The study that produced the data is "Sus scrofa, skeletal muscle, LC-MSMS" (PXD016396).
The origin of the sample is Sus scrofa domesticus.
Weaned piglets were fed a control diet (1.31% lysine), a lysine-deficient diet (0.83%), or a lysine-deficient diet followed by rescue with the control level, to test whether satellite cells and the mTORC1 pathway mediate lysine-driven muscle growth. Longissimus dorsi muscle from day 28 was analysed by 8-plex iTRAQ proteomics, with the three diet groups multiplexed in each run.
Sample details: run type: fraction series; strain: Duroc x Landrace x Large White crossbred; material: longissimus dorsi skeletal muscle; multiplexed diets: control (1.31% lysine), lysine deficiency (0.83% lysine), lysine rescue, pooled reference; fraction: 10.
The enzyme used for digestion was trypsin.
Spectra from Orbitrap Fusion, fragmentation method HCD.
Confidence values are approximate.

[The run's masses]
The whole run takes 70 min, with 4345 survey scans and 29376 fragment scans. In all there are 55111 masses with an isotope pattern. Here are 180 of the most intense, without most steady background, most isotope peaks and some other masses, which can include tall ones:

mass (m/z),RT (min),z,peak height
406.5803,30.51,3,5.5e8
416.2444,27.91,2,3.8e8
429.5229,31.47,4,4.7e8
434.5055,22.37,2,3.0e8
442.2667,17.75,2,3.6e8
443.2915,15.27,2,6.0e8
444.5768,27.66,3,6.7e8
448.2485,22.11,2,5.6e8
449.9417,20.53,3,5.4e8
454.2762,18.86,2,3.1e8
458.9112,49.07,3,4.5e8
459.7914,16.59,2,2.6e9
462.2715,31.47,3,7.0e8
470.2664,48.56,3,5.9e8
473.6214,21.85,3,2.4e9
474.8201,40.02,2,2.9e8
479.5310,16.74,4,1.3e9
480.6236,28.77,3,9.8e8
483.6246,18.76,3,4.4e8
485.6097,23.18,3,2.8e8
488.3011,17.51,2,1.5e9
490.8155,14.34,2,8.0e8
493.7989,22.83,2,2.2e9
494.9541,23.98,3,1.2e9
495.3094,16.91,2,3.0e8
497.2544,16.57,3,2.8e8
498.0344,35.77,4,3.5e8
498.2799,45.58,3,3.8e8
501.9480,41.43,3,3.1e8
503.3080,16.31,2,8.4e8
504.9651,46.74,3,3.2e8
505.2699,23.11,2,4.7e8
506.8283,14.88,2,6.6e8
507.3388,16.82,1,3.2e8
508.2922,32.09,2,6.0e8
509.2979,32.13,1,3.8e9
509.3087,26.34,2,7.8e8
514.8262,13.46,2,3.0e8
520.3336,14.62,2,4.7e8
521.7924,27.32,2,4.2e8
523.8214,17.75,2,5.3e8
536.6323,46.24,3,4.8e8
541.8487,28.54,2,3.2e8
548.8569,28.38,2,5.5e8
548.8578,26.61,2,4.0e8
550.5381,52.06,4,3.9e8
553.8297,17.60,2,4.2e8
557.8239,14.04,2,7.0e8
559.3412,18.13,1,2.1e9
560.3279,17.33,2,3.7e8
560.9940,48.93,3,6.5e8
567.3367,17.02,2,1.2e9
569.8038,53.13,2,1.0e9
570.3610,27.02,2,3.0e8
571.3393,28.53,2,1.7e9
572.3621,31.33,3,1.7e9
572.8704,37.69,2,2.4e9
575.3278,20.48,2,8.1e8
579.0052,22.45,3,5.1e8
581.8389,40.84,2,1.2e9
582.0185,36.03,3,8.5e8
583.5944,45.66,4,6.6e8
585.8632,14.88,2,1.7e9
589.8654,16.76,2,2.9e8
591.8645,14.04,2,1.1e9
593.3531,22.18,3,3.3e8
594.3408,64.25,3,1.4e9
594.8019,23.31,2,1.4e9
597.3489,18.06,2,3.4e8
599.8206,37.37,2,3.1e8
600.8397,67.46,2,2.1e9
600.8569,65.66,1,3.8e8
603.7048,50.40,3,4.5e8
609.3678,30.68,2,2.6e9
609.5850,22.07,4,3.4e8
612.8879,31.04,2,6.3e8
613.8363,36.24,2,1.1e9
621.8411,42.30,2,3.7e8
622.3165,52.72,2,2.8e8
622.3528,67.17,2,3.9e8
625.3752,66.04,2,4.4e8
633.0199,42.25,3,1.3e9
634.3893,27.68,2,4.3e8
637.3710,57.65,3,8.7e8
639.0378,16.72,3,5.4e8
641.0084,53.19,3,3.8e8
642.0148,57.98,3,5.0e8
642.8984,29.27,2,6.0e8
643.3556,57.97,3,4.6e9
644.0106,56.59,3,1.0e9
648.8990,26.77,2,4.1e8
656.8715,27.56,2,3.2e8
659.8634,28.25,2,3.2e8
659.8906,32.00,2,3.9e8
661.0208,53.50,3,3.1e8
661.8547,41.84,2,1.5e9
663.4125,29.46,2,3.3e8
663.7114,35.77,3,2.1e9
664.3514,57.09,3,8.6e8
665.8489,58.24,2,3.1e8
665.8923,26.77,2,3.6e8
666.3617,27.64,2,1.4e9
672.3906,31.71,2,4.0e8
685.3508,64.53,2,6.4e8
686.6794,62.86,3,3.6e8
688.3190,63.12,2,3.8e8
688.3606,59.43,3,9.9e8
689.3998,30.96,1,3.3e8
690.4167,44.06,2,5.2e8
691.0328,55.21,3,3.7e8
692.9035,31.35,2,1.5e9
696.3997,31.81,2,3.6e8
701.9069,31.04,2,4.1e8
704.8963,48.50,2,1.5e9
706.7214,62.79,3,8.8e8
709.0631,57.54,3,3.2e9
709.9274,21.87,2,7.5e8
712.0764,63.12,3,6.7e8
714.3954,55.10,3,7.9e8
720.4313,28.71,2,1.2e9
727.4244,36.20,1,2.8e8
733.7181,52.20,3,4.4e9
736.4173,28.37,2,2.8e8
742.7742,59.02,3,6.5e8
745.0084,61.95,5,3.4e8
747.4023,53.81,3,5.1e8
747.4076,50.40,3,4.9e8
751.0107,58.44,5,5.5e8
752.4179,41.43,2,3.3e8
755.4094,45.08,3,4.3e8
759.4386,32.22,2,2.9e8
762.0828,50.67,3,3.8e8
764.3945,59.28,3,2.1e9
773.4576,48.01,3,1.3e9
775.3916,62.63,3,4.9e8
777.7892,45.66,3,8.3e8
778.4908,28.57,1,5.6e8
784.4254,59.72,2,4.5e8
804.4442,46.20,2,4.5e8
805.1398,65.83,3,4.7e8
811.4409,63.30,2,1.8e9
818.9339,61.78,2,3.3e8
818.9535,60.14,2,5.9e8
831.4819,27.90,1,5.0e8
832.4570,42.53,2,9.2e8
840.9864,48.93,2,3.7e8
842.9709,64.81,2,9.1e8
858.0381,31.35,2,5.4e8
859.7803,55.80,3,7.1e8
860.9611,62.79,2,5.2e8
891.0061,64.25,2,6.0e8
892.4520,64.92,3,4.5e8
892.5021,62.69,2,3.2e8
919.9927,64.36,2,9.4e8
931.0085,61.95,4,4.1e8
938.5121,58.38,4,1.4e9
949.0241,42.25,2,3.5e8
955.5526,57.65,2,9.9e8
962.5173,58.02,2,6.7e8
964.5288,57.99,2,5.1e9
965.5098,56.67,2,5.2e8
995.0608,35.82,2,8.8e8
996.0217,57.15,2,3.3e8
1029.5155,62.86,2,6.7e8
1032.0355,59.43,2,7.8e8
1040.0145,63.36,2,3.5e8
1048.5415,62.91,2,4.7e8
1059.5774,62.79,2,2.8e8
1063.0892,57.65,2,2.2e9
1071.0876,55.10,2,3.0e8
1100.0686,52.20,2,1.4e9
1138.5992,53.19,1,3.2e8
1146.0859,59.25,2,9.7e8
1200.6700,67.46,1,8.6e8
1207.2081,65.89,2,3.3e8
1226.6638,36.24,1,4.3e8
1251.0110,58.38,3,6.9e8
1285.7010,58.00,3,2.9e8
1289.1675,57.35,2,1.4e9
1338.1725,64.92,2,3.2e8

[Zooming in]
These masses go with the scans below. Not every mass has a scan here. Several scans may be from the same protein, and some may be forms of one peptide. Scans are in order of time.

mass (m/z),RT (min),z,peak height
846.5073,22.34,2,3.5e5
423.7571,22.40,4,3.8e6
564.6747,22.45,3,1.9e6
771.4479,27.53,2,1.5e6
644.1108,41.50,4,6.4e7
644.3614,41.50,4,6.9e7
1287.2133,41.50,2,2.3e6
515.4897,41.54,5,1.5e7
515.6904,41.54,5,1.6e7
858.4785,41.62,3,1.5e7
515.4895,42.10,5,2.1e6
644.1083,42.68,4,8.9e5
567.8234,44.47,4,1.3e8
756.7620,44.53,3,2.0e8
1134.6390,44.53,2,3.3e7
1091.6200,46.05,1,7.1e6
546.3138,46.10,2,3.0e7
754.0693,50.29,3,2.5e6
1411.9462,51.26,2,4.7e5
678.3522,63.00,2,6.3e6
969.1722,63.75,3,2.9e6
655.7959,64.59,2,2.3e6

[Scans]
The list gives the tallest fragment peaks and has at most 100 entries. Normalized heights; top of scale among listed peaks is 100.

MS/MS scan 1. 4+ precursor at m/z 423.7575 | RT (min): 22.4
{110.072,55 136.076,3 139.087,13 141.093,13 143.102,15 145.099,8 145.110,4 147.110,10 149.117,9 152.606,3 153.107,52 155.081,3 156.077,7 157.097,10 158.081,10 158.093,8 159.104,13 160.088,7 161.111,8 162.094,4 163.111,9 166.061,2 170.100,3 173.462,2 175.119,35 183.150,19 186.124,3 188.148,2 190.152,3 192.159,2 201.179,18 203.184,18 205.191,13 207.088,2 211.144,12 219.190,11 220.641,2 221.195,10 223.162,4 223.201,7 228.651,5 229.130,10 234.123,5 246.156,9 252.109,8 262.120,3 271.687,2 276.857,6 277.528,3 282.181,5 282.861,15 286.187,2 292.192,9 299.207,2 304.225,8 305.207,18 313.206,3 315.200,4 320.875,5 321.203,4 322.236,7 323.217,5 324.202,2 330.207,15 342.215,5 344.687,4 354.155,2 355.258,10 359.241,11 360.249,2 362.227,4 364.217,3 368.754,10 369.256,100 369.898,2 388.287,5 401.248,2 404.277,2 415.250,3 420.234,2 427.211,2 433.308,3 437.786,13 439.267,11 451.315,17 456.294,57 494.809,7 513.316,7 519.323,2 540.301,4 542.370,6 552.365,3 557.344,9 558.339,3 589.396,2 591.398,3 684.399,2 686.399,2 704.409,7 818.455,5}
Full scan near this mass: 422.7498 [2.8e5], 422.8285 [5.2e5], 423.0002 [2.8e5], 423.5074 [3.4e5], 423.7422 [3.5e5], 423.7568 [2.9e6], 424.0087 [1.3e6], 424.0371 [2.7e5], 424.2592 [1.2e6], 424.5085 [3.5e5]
ID: (itraq8)-K(itraq8)HNFTPLAR 99%
Protein: Acetyl-CoA acyltransferase 2 (ACAA2, A0A8D0NUH5)
Matched peaks: 110.072 (imm(H)), 158.093 (y1-NH3), 175.119 (y1), 183.150 (int. PL-CO), 211.144 (int. PL), 228.651 (y4²⁺), 229.130 (y2-NH3), 234.123 (int. NF-CO), 246.156 (y2), 252.109 (int. HN), 262.120 (int. NF), 282.181 (int. PLA), 292.192 (b2³⁺), 330.207 (b3³⁺), 342.215 (y3-NH3), 359.241 (y3), 369.256 (b1²⁺), 437.786 (b2²⁺), 439.267 (y4-NH3), 456.294 (y4), 494.809 (b3²⁺), 557.344 (y5), 686.399 (y6-H2O), 704.409 (y6), 818.455 (y7)

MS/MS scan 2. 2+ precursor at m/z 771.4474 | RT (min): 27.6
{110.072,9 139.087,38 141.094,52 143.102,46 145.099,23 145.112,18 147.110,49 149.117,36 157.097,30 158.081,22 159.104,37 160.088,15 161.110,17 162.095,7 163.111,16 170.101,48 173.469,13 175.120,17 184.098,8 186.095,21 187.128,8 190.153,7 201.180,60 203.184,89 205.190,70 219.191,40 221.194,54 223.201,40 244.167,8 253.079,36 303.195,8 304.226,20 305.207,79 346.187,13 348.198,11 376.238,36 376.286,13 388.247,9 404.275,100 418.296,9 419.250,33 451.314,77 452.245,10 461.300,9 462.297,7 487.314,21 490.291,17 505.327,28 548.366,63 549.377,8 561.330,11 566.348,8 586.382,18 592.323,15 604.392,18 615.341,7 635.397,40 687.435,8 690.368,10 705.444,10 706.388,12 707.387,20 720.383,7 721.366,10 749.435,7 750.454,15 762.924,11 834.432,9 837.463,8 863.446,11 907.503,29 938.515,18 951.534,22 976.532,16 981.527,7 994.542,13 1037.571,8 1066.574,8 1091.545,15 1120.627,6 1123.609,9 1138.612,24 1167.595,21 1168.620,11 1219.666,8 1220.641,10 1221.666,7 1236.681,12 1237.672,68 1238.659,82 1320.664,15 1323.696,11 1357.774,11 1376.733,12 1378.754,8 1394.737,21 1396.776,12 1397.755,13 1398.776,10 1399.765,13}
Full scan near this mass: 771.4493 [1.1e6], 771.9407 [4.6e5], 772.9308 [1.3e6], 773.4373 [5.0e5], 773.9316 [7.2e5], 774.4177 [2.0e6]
ID: (itraq8)-VTVTSDSPK(itraq8) 99%
Protein: Solute carrier family 37 member 4 (SLC37A4, A0A8D0XM32)
Matched peaks: 376.286 (a1), 404.275 (b1), 451.314 (y1), 487.314 (b2-H2O), 505.327 (b2), 548.366 (y2), 586.382 (b3-H2O), 604.392 (b3), 635.397 (y3), 687.435 (b4-H2O), 705.444 (b4), 762.924 (precursor-NH3²⁺), 837.463 (y5), 907.503 (b6), 938.515 (y6), 976.532 (b7-H2O), 994.542 (b7), 1037.571 (y7), 1120.627 (y8-H2O), 1138.612 (y8)

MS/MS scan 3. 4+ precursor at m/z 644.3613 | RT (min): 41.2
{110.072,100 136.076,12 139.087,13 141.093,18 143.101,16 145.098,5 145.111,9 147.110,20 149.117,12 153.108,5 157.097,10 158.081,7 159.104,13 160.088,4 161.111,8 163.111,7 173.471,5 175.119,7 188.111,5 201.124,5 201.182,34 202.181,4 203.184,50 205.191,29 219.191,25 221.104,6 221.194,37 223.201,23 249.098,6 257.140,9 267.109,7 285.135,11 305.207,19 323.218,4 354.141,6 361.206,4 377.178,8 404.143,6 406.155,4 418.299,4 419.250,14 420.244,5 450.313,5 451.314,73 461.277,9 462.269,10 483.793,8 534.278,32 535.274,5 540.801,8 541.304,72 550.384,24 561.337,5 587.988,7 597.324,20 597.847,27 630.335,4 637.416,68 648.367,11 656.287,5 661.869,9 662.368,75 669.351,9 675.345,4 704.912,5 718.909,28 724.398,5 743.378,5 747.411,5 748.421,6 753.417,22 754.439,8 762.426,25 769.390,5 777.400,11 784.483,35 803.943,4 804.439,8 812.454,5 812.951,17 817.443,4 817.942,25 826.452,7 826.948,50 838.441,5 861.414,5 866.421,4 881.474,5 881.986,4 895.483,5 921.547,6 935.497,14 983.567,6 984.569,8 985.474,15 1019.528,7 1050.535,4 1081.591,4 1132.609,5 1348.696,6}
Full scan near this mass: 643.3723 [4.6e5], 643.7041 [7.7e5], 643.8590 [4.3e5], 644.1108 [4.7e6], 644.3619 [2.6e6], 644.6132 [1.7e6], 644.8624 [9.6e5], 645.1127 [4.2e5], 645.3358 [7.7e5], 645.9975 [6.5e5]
ID: (itraq8)-NDK(itraq8)DIELSEHFSVK(itraq8) via the M+1 peak 99%
Protein: Myomesin 2 (MYOM2, A0A8D1E6J6)
Matched peaks: 110.072 (imm(H)), 201.124 (int. LS), 249.098 (int. EH-H2O), 257.140 (int. HF-CO), 267.109 (int. EH), 285.135 (int. HF), 354.141 (int. SEH), 419.250 (b1), 451.314 (y1), 461.277 (y5²⁺), 483.793 (b3²⁺), 534.278 (b2), 541.304 (b4²⁺), 550.384 (y2), 597.324 (b10³⁺), 597.847 (b5²⁺), 637.416 (y3), 662.368 (b6²⁺), 675.345 (b12³⁺), 718.909 (b7²⁺), 753.417 (b8-H2O²⁺), 762.426 (b8²⁺), 784.483 (y4), 804.439 (y11²⁺), 817.942 (b9-H2O²⁺), 826.948 (b9²⁺), 895.483 (b10²⁺), 921.547 (y5), 1081.591 (b4)

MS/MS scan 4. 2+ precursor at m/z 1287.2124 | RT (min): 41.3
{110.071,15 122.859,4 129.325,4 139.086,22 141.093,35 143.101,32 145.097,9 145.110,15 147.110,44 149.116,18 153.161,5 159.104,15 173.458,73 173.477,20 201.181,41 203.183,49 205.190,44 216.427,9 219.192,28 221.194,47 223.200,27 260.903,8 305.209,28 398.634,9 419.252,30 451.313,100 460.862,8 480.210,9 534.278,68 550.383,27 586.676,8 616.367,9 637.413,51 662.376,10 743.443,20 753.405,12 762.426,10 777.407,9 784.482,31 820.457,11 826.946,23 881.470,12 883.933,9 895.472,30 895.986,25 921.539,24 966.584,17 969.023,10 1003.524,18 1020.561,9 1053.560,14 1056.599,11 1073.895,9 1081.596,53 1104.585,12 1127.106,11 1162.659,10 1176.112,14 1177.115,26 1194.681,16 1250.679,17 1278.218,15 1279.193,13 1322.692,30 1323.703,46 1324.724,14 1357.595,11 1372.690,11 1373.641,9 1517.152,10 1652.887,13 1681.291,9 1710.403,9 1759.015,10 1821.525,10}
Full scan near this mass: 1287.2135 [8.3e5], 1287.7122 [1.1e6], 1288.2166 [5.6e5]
ID: (itraq8)-NDK(itraq8)DIELSEHFSVK(itraq8) 99%
Protein: Myomesin 2 (MYOM2, A0A8D1E6J6)
Matched peaks: 110.071 (imm(H)), 305.209 (tag ion), 419.252 (b1), 451.313 (y1), 534.278 (b2), 550.383 (y2), 637.413 (y3), 762.426 (b8²⁺), 784.482 (y4), 826.946 (b9²⁺), 895.472 (b10²⁺), 921.539 (y5), 966.584 (b3), 969.023 (b11²⁺), 1003.524 (b12-H2O²⁺), 1020.561 (y12²⁺), 1053.560 (b13-NH3²⁺), 1081.596 (b4), 1194.681 (b5), 1250.679 (y8), 1278.218 (precursor-H2O²⁺), 1652.887 (b9)

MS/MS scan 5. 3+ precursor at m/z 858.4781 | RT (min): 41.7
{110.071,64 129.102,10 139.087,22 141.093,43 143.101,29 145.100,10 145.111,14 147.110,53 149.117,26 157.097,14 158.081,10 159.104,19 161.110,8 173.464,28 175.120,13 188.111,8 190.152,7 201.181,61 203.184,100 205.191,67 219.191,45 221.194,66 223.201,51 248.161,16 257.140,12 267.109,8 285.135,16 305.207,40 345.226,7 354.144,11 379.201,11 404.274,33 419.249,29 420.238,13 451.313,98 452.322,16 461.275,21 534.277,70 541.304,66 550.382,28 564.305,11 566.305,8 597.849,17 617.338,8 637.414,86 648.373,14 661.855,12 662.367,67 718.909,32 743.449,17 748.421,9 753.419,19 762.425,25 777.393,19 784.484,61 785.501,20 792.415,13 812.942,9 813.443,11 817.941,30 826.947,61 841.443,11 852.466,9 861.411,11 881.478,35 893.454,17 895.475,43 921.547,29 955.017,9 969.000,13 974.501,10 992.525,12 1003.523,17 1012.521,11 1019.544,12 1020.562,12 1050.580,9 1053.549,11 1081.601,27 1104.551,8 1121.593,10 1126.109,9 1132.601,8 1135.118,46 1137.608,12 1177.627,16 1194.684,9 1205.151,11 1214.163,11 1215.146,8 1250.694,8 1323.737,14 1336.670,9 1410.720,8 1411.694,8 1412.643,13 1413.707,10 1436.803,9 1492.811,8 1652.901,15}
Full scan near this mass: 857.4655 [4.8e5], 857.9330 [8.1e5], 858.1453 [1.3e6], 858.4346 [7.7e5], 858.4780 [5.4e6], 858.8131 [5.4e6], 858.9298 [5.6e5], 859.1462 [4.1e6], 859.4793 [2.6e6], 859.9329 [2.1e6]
Same neutral mass as scan 4, in a different charge state and at about the same time. Recurring here: that scan's b10²⁺, y1, y2, y3, y4, y5, y8 and y12²⁺.
ID: (itraq8)-NDK(itraq8)DIELSEHFSVK(itraq8) 99%
Protein: Myomesin 2 (MYOM2, A0A8D1E6J6)
Matched peaks: 110.071 (imm(H)), 267.109 (int. EH), 419.249 (b1), 451.313 (y1), 461.275 (y5²⁺), 534.277 (b2), 541.304 (b4²⁺), 550.382 (y2), 597.849 (b5²⁺), 617.338 (y8-NH3²⁺), 637.414 (y3), 662.367 (b6²⁺), 718.909 (b7²⁺), 753.419 (b8-H2O²⁺), 762.425 (b8²⁺), 784.484 (y4), 817.941 (b9-H2O²⁺), 826.947 (b9²⁺), 852.466 (precursor-H2O³⁺), 895.475 (b10²⁺), 921.547 (y5), 969.000 (b11²⁺), 1003.523 (b12-H2O²⁺), 1012.521 (b12²⁺), 1020.562 (y12²⁺), 1050.580 (y6), 1053.549 (b13-NH3²⁺), 1081.601 (b4), 1137.608 (y7), 1194.684 (b5), 1250.694 (y8), 1323.737 (b6), 1436.803 (b7), 1492.811 (y10), 1652.901 (b9)

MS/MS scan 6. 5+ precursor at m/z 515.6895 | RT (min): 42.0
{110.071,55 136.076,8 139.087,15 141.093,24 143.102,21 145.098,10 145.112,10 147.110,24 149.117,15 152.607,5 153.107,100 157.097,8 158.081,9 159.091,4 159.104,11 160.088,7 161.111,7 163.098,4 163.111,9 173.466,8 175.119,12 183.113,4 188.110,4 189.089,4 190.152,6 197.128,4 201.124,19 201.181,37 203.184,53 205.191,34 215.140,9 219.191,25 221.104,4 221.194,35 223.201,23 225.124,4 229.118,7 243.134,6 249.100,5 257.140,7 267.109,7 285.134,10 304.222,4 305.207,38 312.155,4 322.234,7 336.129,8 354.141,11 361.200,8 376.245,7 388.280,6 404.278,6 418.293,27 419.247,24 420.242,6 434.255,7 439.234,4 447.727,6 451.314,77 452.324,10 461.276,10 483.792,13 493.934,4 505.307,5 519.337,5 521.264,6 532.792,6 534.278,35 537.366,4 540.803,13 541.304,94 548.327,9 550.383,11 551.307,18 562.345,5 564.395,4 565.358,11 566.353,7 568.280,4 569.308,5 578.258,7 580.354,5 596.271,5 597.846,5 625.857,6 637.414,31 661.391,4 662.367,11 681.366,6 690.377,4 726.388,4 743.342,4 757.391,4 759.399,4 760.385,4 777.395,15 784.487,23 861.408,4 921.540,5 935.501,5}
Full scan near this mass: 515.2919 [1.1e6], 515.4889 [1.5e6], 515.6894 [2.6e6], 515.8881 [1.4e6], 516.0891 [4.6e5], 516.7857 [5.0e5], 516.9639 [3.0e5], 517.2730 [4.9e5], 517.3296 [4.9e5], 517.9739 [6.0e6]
ID: (itraq8)-NDK(itraq8)DIELSEHFSVK(itraq8) via the M+1 peak 99%
Protein: Myomesin 2 (MYOM2, A0A8D1E6J6)
Matched peaks: 110.071 (imm(H)), 336.129 (int. SEH-H2O), 354.141 (int. SEH), 419.247 (b1), 451.314 (y1), 461.276 (y5²⁺), 483.792 (b3²⁺), 532.792 (b4-NH3²⁺), 534.278 (b2), 541.304 (b4²⁺), 550.383 (y2), 569.308 (y7²⁺), 597.846 (b5²⁺), 625.857 (y8²⁺), 637.414 (y3), 662.367 (b6²⁺), 681.366 (y9-H2O²⁺), 690.377 (y9²⁺), 784.487 (y4), 921.540 (y5)

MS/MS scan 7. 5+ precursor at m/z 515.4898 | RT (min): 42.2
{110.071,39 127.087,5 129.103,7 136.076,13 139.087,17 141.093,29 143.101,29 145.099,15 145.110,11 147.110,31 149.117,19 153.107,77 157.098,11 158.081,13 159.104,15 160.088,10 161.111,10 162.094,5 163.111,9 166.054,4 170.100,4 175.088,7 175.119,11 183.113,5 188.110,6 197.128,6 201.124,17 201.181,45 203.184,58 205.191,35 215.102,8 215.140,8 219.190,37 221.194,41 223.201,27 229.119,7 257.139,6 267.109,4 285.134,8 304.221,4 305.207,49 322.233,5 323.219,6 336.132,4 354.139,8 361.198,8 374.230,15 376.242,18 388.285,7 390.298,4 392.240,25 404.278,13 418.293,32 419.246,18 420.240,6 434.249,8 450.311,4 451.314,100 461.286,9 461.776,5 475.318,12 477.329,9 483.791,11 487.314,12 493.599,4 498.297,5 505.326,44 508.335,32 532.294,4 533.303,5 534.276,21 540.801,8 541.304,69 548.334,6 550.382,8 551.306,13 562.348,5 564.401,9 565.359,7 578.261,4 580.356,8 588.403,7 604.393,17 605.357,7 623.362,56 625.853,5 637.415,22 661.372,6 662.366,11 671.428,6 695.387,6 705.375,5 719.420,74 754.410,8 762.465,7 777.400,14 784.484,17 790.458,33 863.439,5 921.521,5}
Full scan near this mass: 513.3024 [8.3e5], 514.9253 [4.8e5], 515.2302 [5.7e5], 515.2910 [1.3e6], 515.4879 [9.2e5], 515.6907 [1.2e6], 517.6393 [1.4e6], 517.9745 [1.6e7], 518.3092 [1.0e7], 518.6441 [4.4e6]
The same neutral mass as scan 5, in a different charge state and at about the same time. Shared peaks include scan 5's b2, b4²⁺, b6²⁺, y1, y2, y3 and y4.
ID: (itraq8)-NDK(itraq8)DIELSEHFSVK(itraq8) 99%
Protein: Myomesin 2 (MYOM2, A0A8D1E6J6)
Matched peaks: 110.071 (imm(H)), 305.207 (tag ion), 451.314 (y1), 483.791 (b3²⁺), 532.294 (b4-H2O²⁺), 534.276 (b2), 541.304 (b4²⁺), 550.382 (y2), 625.853 (y8²⁺), 637.415 (y3), 662.366 (b6²⁺), 784.484 (y4)

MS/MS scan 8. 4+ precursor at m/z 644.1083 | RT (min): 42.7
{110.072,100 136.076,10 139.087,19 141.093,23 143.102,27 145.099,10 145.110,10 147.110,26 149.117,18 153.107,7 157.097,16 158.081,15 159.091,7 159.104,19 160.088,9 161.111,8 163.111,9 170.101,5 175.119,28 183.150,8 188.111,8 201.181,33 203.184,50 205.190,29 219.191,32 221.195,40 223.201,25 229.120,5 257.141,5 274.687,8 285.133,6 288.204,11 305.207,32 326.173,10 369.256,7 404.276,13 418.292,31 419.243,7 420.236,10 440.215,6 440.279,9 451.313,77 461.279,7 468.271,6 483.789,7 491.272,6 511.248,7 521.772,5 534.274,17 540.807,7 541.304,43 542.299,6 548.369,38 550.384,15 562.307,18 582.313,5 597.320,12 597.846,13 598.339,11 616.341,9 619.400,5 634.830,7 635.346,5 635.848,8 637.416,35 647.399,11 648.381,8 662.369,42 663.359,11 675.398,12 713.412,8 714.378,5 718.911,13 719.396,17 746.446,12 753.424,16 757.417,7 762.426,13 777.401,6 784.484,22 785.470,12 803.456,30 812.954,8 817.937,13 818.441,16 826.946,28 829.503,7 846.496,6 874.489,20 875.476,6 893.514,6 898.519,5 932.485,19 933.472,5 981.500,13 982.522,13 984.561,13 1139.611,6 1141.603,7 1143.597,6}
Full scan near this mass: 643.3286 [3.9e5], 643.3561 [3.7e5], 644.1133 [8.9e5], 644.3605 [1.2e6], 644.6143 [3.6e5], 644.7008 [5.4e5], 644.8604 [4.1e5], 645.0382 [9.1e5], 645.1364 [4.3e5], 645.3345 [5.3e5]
Same neutral mass as scan 4, at another charge. Shared peaks include scan 4's b2, b8²⁺, b9²⁺, y1, y2, y3 and y4.
ID: (itraq8)-NDK(itraq8)DIELSEHFSVK(itraq8) 99%
Protein: Myomesin 2 (MYOM2, A0A8D1E6J6)
Matched peaks: 110.072 (imm(H)), 451.313 (y1), 461.279 (y5²⁺), 483.789 (b3²⁺), 534.274 (b2), 541.304 (b4²⁺), 550.384 (y2), 597.320 (b10³⁺), 597.846 (b5²⁺), 619.400 (y3-H2O), 637.416 (y3), 662.369 (b6²⁺), 663.359 (int. DK(itraq8)D), 718.911 (b7²⁺), 753.424 (b8-H2O²⁺), 762.426 (b8²⁺), 784.484 (y4), 817.937 (b9-H2O²⁺), 818.441 (b9-NH3²⁺), 826.946 (b9²⁺)

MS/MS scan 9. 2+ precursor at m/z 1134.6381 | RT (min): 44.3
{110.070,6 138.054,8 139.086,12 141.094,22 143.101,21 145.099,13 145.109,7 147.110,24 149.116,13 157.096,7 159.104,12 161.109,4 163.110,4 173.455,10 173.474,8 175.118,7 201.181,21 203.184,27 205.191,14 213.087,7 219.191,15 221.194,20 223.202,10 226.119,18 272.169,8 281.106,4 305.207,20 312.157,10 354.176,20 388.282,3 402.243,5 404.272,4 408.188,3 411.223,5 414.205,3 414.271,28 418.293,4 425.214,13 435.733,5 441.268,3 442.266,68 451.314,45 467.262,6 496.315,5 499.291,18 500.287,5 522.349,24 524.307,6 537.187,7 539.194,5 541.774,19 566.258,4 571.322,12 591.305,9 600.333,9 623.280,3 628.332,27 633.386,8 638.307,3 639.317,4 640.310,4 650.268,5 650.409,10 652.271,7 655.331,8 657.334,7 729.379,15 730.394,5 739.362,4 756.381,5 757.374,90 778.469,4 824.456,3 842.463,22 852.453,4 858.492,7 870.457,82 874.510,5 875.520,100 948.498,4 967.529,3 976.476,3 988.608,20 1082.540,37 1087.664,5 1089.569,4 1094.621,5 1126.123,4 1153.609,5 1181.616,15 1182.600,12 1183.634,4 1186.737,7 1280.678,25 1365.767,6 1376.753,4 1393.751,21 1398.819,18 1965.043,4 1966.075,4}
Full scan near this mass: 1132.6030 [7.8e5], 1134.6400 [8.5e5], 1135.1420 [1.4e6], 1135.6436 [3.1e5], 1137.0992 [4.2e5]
ID: (itraq8)-HGEEIPDVVLPQQAK(itraq8) 99%
Protein: Myomesin 2 (MYOM2, A0A8D1E6J6)
Matched peaks: 110.070 (imm(H)), 213.087 (int. PD), 226.119 (int. PQ), 354.176 (int. PQQ), 411.223 (int. PDVV), 414.271 (a1), 425.214 (int. PQQA), 442.266 (b1), 451.314 (y1), 467.262 (int. LPQQ), 499.291 (b2), 522.349 (y2), 524.307 (int. PDVVL), 541.774 (b7²⁺), 591.305 (b8²⁺), 600.333 (a3), 628.332 (b3), 633.386 (y3-NH3), 650.409 (y3), 729.379 (a4), 739.362 (b4-H2O), 757.374 (b4), 778.469 (y4), 842.463 (a5), 852.453 (b5-H2O), 858.492 (y5-NH3), 870.457 (b5), 875.520 (y5), 967.529 (b6), 988.608 (y6), 1082.540 (b7), 1087.664 (y7), 1126.123 (precursor-NH3²⁺), 1153.609 (a8), 1181.616 (b8), 1186.737 (y8), 1280.678 (b9), 1365.767 (a10), 1393.751 (b10), 1398.819 (y10)

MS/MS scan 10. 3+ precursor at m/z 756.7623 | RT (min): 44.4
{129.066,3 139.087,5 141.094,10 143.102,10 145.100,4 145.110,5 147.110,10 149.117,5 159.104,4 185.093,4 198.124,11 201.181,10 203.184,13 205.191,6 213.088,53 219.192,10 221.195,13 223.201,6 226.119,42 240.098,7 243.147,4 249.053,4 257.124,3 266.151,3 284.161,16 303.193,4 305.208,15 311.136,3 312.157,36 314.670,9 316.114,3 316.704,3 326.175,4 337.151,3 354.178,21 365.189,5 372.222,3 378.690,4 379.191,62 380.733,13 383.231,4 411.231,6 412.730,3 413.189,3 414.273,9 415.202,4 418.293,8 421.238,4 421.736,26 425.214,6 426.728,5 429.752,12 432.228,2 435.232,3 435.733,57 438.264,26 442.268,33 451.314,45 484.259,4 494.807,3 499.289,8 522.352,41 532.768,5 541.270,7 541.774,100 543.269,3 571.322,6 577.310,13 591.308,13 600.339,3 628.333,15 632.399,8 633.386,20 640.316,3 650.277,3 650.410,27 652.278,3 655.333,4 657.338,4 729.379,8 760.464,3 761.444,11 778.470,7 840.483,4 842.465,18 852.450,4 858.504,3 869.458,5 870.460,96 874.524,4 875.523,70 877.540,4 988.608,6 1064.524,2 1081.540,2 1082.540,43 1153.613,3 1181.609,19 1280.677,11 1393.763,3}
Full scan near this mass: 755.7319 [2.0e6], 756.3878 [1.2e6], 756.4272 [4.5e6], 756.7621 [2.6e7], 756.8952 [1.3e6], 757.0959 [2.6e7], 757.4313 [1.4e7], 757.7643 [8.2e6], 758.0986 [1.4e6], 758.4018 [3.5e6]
The same neutral mass as scan 9, at another charge and at about the same time. The peaks in common include that scan's b9, b10, y1, y2, y3, y4, y5 and y6.
ID: (itraq8)-HGEEIPDVVLPQQAK(itraq8) 99%
Protein: Myomesin 2 (MYOM2, A0A8D1E6J6)
Matched peaks: 185.093 (int. PD-CO), 198.124 (int. PQ-CO), 213.088 (int. PD), 226.119 (int. PQ), 257.124 (int. QQ), 312.157 (int. PDV), 314.670 (b3²⁺), 316.114 (int. GEE), 354.178 (int. PQQ), 379.191 (b4²⁺), 414.273 (a1), 425.214 (int. PQQA), 426.728 (b5-H2O²⁺), 429.752 (y5-NH3²⁺), 435.733 (b5²⁺), 438.264 (y5²⁺), 442.268 (b1), 451.314 (y1), 484.259 (b6²⁺), 494.807 (y6²⁺), 499.289 (b2), 522.352 (y2), 532.768 (b7-H2O²⁺), 541.774 (b7²⁺), 591.308 (b8²⁺), 600.339 (a3), 628.333 (b3), 632.399 (y3-H2O), 633.386 (y3-NH3), 650.410 (y3), 760.464 (y4-H2O), 761.444 (y4-NH3), 778.470 (y4), 842.465 (a5), 852.450 (b5-H2O), 858.504 (y5-NH3), 870.460 (b5), 875.523 (y5), 988.608 (y6), 1064.524 (b7-H2O), 1082.540 (b7), 1153.613 (a8), 1181.609 (b8), 1280.677 (b9), 1393.763 (b10)

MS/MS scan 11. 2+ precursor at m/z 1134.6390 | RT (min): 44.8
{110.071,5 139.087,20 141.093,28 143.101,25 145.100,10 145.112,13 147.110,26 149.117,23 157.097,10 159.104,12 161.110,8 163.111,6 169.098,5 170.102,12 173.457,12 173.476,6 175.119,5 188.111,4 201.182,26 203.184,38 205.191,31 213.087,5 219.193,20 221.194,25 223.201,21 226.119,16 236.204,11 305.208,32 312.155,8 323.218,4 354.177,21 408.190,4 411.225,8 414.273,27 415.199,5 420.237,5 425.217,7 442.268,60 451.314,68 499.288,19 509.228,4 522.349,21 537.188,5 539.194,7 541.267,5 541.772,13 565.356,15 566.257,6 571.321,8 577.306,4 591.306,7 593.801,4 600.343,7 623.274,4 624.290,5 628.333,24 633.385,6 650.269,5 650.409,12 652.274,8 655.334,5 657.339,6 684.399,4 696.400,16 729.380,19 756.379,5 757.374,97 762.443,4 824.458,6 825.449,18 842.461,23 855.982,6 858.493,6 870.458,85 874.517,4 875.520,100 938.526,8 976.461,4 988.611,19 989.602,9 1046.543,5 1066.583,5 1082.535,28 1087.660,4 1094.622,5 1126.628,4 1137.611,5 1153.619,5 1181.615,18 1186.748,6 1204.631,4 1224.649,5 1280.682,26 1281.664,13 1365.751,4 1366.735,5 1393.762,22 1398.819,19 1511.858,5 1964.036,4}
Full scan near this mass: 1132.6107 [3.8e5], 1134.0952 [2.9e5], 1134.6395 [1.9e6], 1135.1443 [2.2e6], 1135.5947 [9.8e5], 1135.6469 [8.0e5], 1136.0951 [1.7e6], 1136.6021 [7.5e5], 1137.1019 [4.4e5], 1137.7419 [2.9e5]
Same neutral mass as scan 10, in a different charge state and at about the same time. The peaks in common include that scan's b8²⁺, b9, b10, y1, y2, y3, y5 and y6.
ID: (itraq8)-HGEEIPDVVLPQQAK(itraq8) 99%
Protein: Myomesin 2 (MYOM2, A0A8D1E6J6)
Matched peaks: 110.071 (imm(H)), 213.087 (int. PD), 226.119 (int. PQ), 312.155 (int. PDV), 354.177 (int. PQQ), 411.225 (int. PDVV), 414.273 (a1), 442.268 (b1), 451.314 (y1), 499.288 (b2), 522.349 (y2), 541.772 (b7²⁺), 591.306 (b8²⁺), 600.343 (a3), 628.333 (b3), 633.385 (y3-NH3), 650.409 (y3), 729.380 (a4), 757.374 (b4), 842.461 (a5), 858.493 (y5-NH3), 870.458 (b5), 875.520 (y5), 988.611 (y6), 1082.535 (b7), 1087.660 (y7), 1181.615 (b8), 1186.748 (y8), 1280.682 (b9), 1393.762 (b10), 1398.819 (y10)

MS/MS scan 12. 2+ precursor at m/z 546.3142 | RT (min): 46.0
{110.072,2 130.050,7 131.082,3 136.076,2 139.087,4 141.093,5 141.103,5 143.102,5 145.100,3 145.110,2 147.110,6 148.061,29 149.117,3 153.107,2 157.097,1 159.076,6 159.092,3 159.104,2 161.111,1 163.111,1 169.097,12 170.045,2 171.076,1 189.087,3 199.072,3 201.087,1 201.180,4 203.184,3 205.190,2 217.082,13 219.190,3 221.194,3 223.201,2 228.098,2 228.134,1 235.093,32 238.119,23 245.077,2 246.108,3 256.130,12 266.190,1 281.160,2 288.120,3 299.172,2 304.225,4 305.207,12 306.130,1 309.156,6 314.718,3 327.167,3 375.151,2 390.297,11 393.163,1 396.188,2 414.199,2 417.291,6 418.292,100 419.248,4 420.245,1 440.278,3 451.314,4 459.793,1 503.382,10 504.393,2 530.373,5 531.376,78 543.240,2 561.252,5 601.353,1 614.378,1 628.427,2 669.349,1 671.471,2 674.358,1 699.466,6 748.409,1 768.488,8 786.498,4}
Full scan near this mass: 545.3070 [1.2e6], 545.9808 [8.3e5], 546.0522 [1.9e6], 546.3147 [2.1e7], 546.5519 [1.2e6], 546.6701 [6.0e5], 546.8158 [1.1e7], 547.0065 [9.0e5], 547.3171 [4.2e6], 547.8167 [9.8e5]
ID: (itraq8)-LIPASASE 99%
Protein: Myomesin 2 (MYOM2, A0A8D1E6J6)
Matched peaks: 130.050 (y1-H2O), 131.082 (int. AS-CO), 141.103 (int. PA-CO), 148.061 (y1), 159.076 (int. AS), 169.097 (int. PA), 217.082 (y2-H2O), 228.098 (int. SAS-H2O), 235.093 (y2), 238.119 (int. PAS-H2O), 246.108 (int. SAS), 256.130 (int. PAS), 288.120 (y3-H2O), 306.130 (y3), 327.167 (int. PASA), 375.151 (y4-H2O), 390.297 (a1), 393.163 (y4), 414.199 (int. PASAS), 418.292 (b1), 503.382 (a2), 531.376 (b2), 543.240 (y6-H2O), 561.252 (y6), 628.427 (b3), 671.471 (a4), 699.466 (b4), 768.488 (b5-H2O), 786.498 (b5)

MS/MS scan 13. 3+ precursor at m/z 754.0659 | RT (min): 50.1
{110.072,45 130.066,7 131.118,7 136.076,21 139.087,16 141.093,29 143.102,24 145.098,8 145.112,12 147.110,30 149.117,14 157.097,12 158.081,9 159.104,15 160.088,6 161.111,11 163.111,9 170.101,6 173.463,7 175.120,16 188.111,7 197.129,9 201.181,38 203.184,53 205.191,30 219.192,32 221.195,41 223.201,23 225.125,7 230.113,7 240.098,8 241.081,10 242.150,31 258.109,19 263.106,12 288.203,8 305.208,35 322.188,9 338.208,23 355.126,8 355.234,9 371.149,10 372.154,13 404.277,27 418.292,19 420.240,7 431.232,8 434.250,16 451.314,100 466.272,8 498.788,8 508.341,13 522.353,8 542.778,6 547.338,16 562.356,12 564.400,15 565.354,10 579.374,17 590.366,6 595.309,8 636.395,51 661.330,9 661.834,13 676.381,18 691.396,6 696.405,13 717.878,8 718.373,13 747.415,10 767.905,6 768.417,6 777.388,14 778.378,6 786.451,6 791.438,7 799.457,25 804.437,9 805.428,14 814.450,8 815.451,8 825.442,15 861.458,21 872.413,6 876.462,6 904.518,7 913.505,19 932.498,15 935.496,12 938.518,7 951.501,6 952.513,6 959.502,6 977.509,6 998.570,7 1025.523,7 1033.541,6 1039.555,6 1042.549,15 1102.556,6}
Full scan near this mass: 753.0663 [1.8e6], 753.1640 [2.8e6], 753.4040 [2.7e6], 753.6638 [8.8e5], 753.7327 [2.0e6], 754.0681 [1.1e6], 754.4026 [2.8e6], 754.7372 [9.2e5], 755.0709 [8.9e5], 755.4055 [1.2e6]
ID: no confident match
A peptide near this m/z would explain some peaks: (itraq8)-LEEAGGATSAQIEMNK(itraq8), 3+, precursor 753.07. Ions: 547.338 (b2), 676.381 (b3), 696.405 (y3), 747.415 (b4), 804.437 (b5), 825.442 (y4), 861.458 (b6), 932.498 (b7), 1033.541 (b8)

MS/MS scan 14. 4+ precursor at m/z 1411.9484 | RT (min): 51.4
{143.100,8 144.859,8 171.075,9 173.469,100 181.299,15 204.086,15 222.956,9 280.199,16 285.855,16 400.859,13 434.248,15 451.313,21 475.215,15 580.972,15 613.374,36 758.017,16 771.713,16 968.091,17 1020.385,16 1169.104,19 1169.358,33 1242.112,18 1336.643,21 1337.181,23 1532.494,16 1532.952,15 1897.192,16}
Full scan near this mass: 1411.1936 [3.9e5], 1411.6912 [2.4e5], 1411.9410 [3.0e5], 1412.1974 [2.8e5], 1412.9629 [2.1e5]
ID: no reliable match

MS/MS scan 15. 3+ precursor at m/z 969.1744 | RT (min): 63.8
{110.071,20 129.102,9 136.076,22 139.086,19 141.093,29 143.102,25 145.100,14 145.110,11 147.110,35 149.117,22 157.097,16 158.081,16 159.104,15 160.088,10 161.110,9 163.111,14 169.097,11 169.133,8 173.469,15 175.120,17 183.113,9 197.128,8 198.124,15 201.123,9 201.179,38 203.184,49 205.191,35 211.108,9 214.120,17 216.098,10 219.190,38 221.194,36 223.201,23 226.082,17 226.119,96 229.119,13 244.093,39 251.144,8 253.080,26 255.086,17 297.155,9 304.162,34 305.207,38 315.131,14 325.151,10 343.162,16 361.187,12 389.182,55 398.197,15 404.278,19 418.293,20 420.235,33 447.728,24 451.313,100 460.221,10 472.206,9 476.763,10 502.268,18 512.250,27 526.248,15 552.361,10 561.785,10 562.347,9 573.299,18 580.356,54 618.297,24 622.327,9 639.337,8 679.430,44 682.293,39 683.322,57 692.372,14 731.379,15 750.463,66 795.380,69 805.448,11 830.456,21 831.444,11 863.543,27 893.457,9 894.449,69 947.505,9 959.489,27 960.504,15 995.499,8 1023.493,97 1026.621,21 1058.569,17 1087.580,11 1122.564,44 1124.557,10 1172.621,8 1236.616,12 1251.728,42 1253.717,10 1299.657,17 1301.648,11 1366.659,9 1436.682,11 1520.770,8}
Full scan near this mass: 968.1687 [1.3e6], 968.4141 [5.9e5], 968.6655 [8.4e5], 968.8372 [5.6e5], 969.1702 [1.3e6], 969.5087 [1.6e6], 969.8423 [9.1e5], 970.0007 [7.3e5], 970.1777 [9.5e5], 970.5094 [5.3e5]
ID: (itraq8)-DM(ox)DLVEVNEAFAPQYLAVEK(itraq8) 99%
Protein: Acetyl-CoA acyltransferase 2 (ACAA2, A0A8D0NUH5)
Matched peaks: 136.076 (imm(Y)), 297.155 (int. APQ), 315.131 (int. NEA), 325.151 (int. EVN-H2O), 343.162 (int. EVN), 389.182 (int. PQY), 420.235 (b1), 451.313 (y1), 562.347 (y2-H2O), 573.299 (int. PQYLA), 580.356 (y2), 618.297 (b3-CH4SO), 679.430 (y3), 682.293 (b3), 731.379 (b4-CH4SO), 750.463 (y4), 795.380 (b4), 830.456 (b5-CH4SO), 863.543 (y5), 894.449 (b5), 959.489 (b6-CH4SO), 995.499 (a6), 1023.493 (b6), 1026.621 (y6), 1058.569 (b7-CH4SO), 1122.564 (b7), 1236.616 (b8), 1251.728 (y8), 1301.648 (b9-CH4SO), 1436.682 (b10)

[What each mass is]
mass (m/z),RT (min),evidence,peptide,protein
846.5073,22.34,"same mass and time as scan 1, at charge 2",(itraq8)-K(itraq8)HNFTPLAR,ACAA2
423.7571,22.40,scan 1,(itraq8)-K(itraq8)HNFTPLAR,ACAA2
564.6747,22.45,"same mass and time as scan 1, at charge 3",(itraq8)-K(itraq8)HNFTPLAR,ACAA2
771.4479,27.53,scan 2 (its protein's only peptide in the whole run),(itraq8)-VTVTSDSPK(itraq8),SLC37A4 (rests on one peptide)
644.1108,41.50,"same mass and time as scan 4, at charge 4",(itraq8)-NDK(itraq8)DIELSEHFSVK(itraq8),MYOM2
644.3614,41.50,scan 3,(itraq8)-NDK(itraq8)DIELSEHFSVK(itraq8) via the M+1 peak,MYOM2
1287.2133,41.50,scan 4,(itraq8)-NDK(itraq8)DIELSEHFSVK(itraq8),MYOM2
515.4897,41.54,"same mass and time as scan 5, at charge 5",(itraq8)-NDK(itraq8)DIELSEHFSVK(itraq8),MYOM2
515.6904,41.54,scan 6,(itraq8)-NDK(itraq8)DIELSEHFSVK(itraq8) via the M+1 peak,MYOM2
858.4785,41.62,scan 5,(itraq8)-NDK(itraq8)DIELSEHFSVK(itraq8),MYOM2
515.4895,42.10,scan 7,(itraq8)-NDK(itraq8)DIELSEHFSVK(itraq8),MYOM2
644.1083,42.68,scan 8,(itraq8)-NDK(itraq8)DIELSEHFSVK(itraq8),MYOM2
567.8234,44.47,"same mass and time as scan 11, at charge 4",(itraq8)-HGEEIPDVVLPQQAK(itraq8),MYOM2
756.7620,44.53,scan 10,(itraq8)-HGEEIPDVVLPQQAK(itraq8),MYOM2
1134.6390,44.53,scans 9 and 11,(itraq8)-HGEEIPDVVLPQQAK(itraq8),MYOM2
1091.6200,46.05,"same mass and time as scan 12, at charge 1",(itraq8)-LIPASASE,MYOM2
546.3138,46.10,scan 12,(itraq8)-LIPASASE,MYOM2
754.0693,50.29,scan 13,unlabelled,-
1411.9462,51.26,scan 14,unlabelled,-
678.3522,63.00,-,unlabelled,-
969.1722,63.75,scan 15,(itraq8)-DM(ox)DLVEVNEAFAPQYLAVEK(itraq8),ACAA2
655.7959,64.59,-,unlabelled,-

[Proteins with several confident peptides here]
- Scans 1 and 15: 2 peptides of Acetyl-CoA acyltransferase 2 (ACAA2, A0A8D0NUH5). These scans cover residues 270-278 and 313-332 of its 398 residues.
- Scans 3, 4, 5, 6, 7, 8, 9, 10, 11 and 12: 3 peptides of Myomesin 2 (MYOM2, A0A8D1E6J6). These scans cover residues 1403-1416, 1460-1474 and 1477-1484 of its 1484 residues.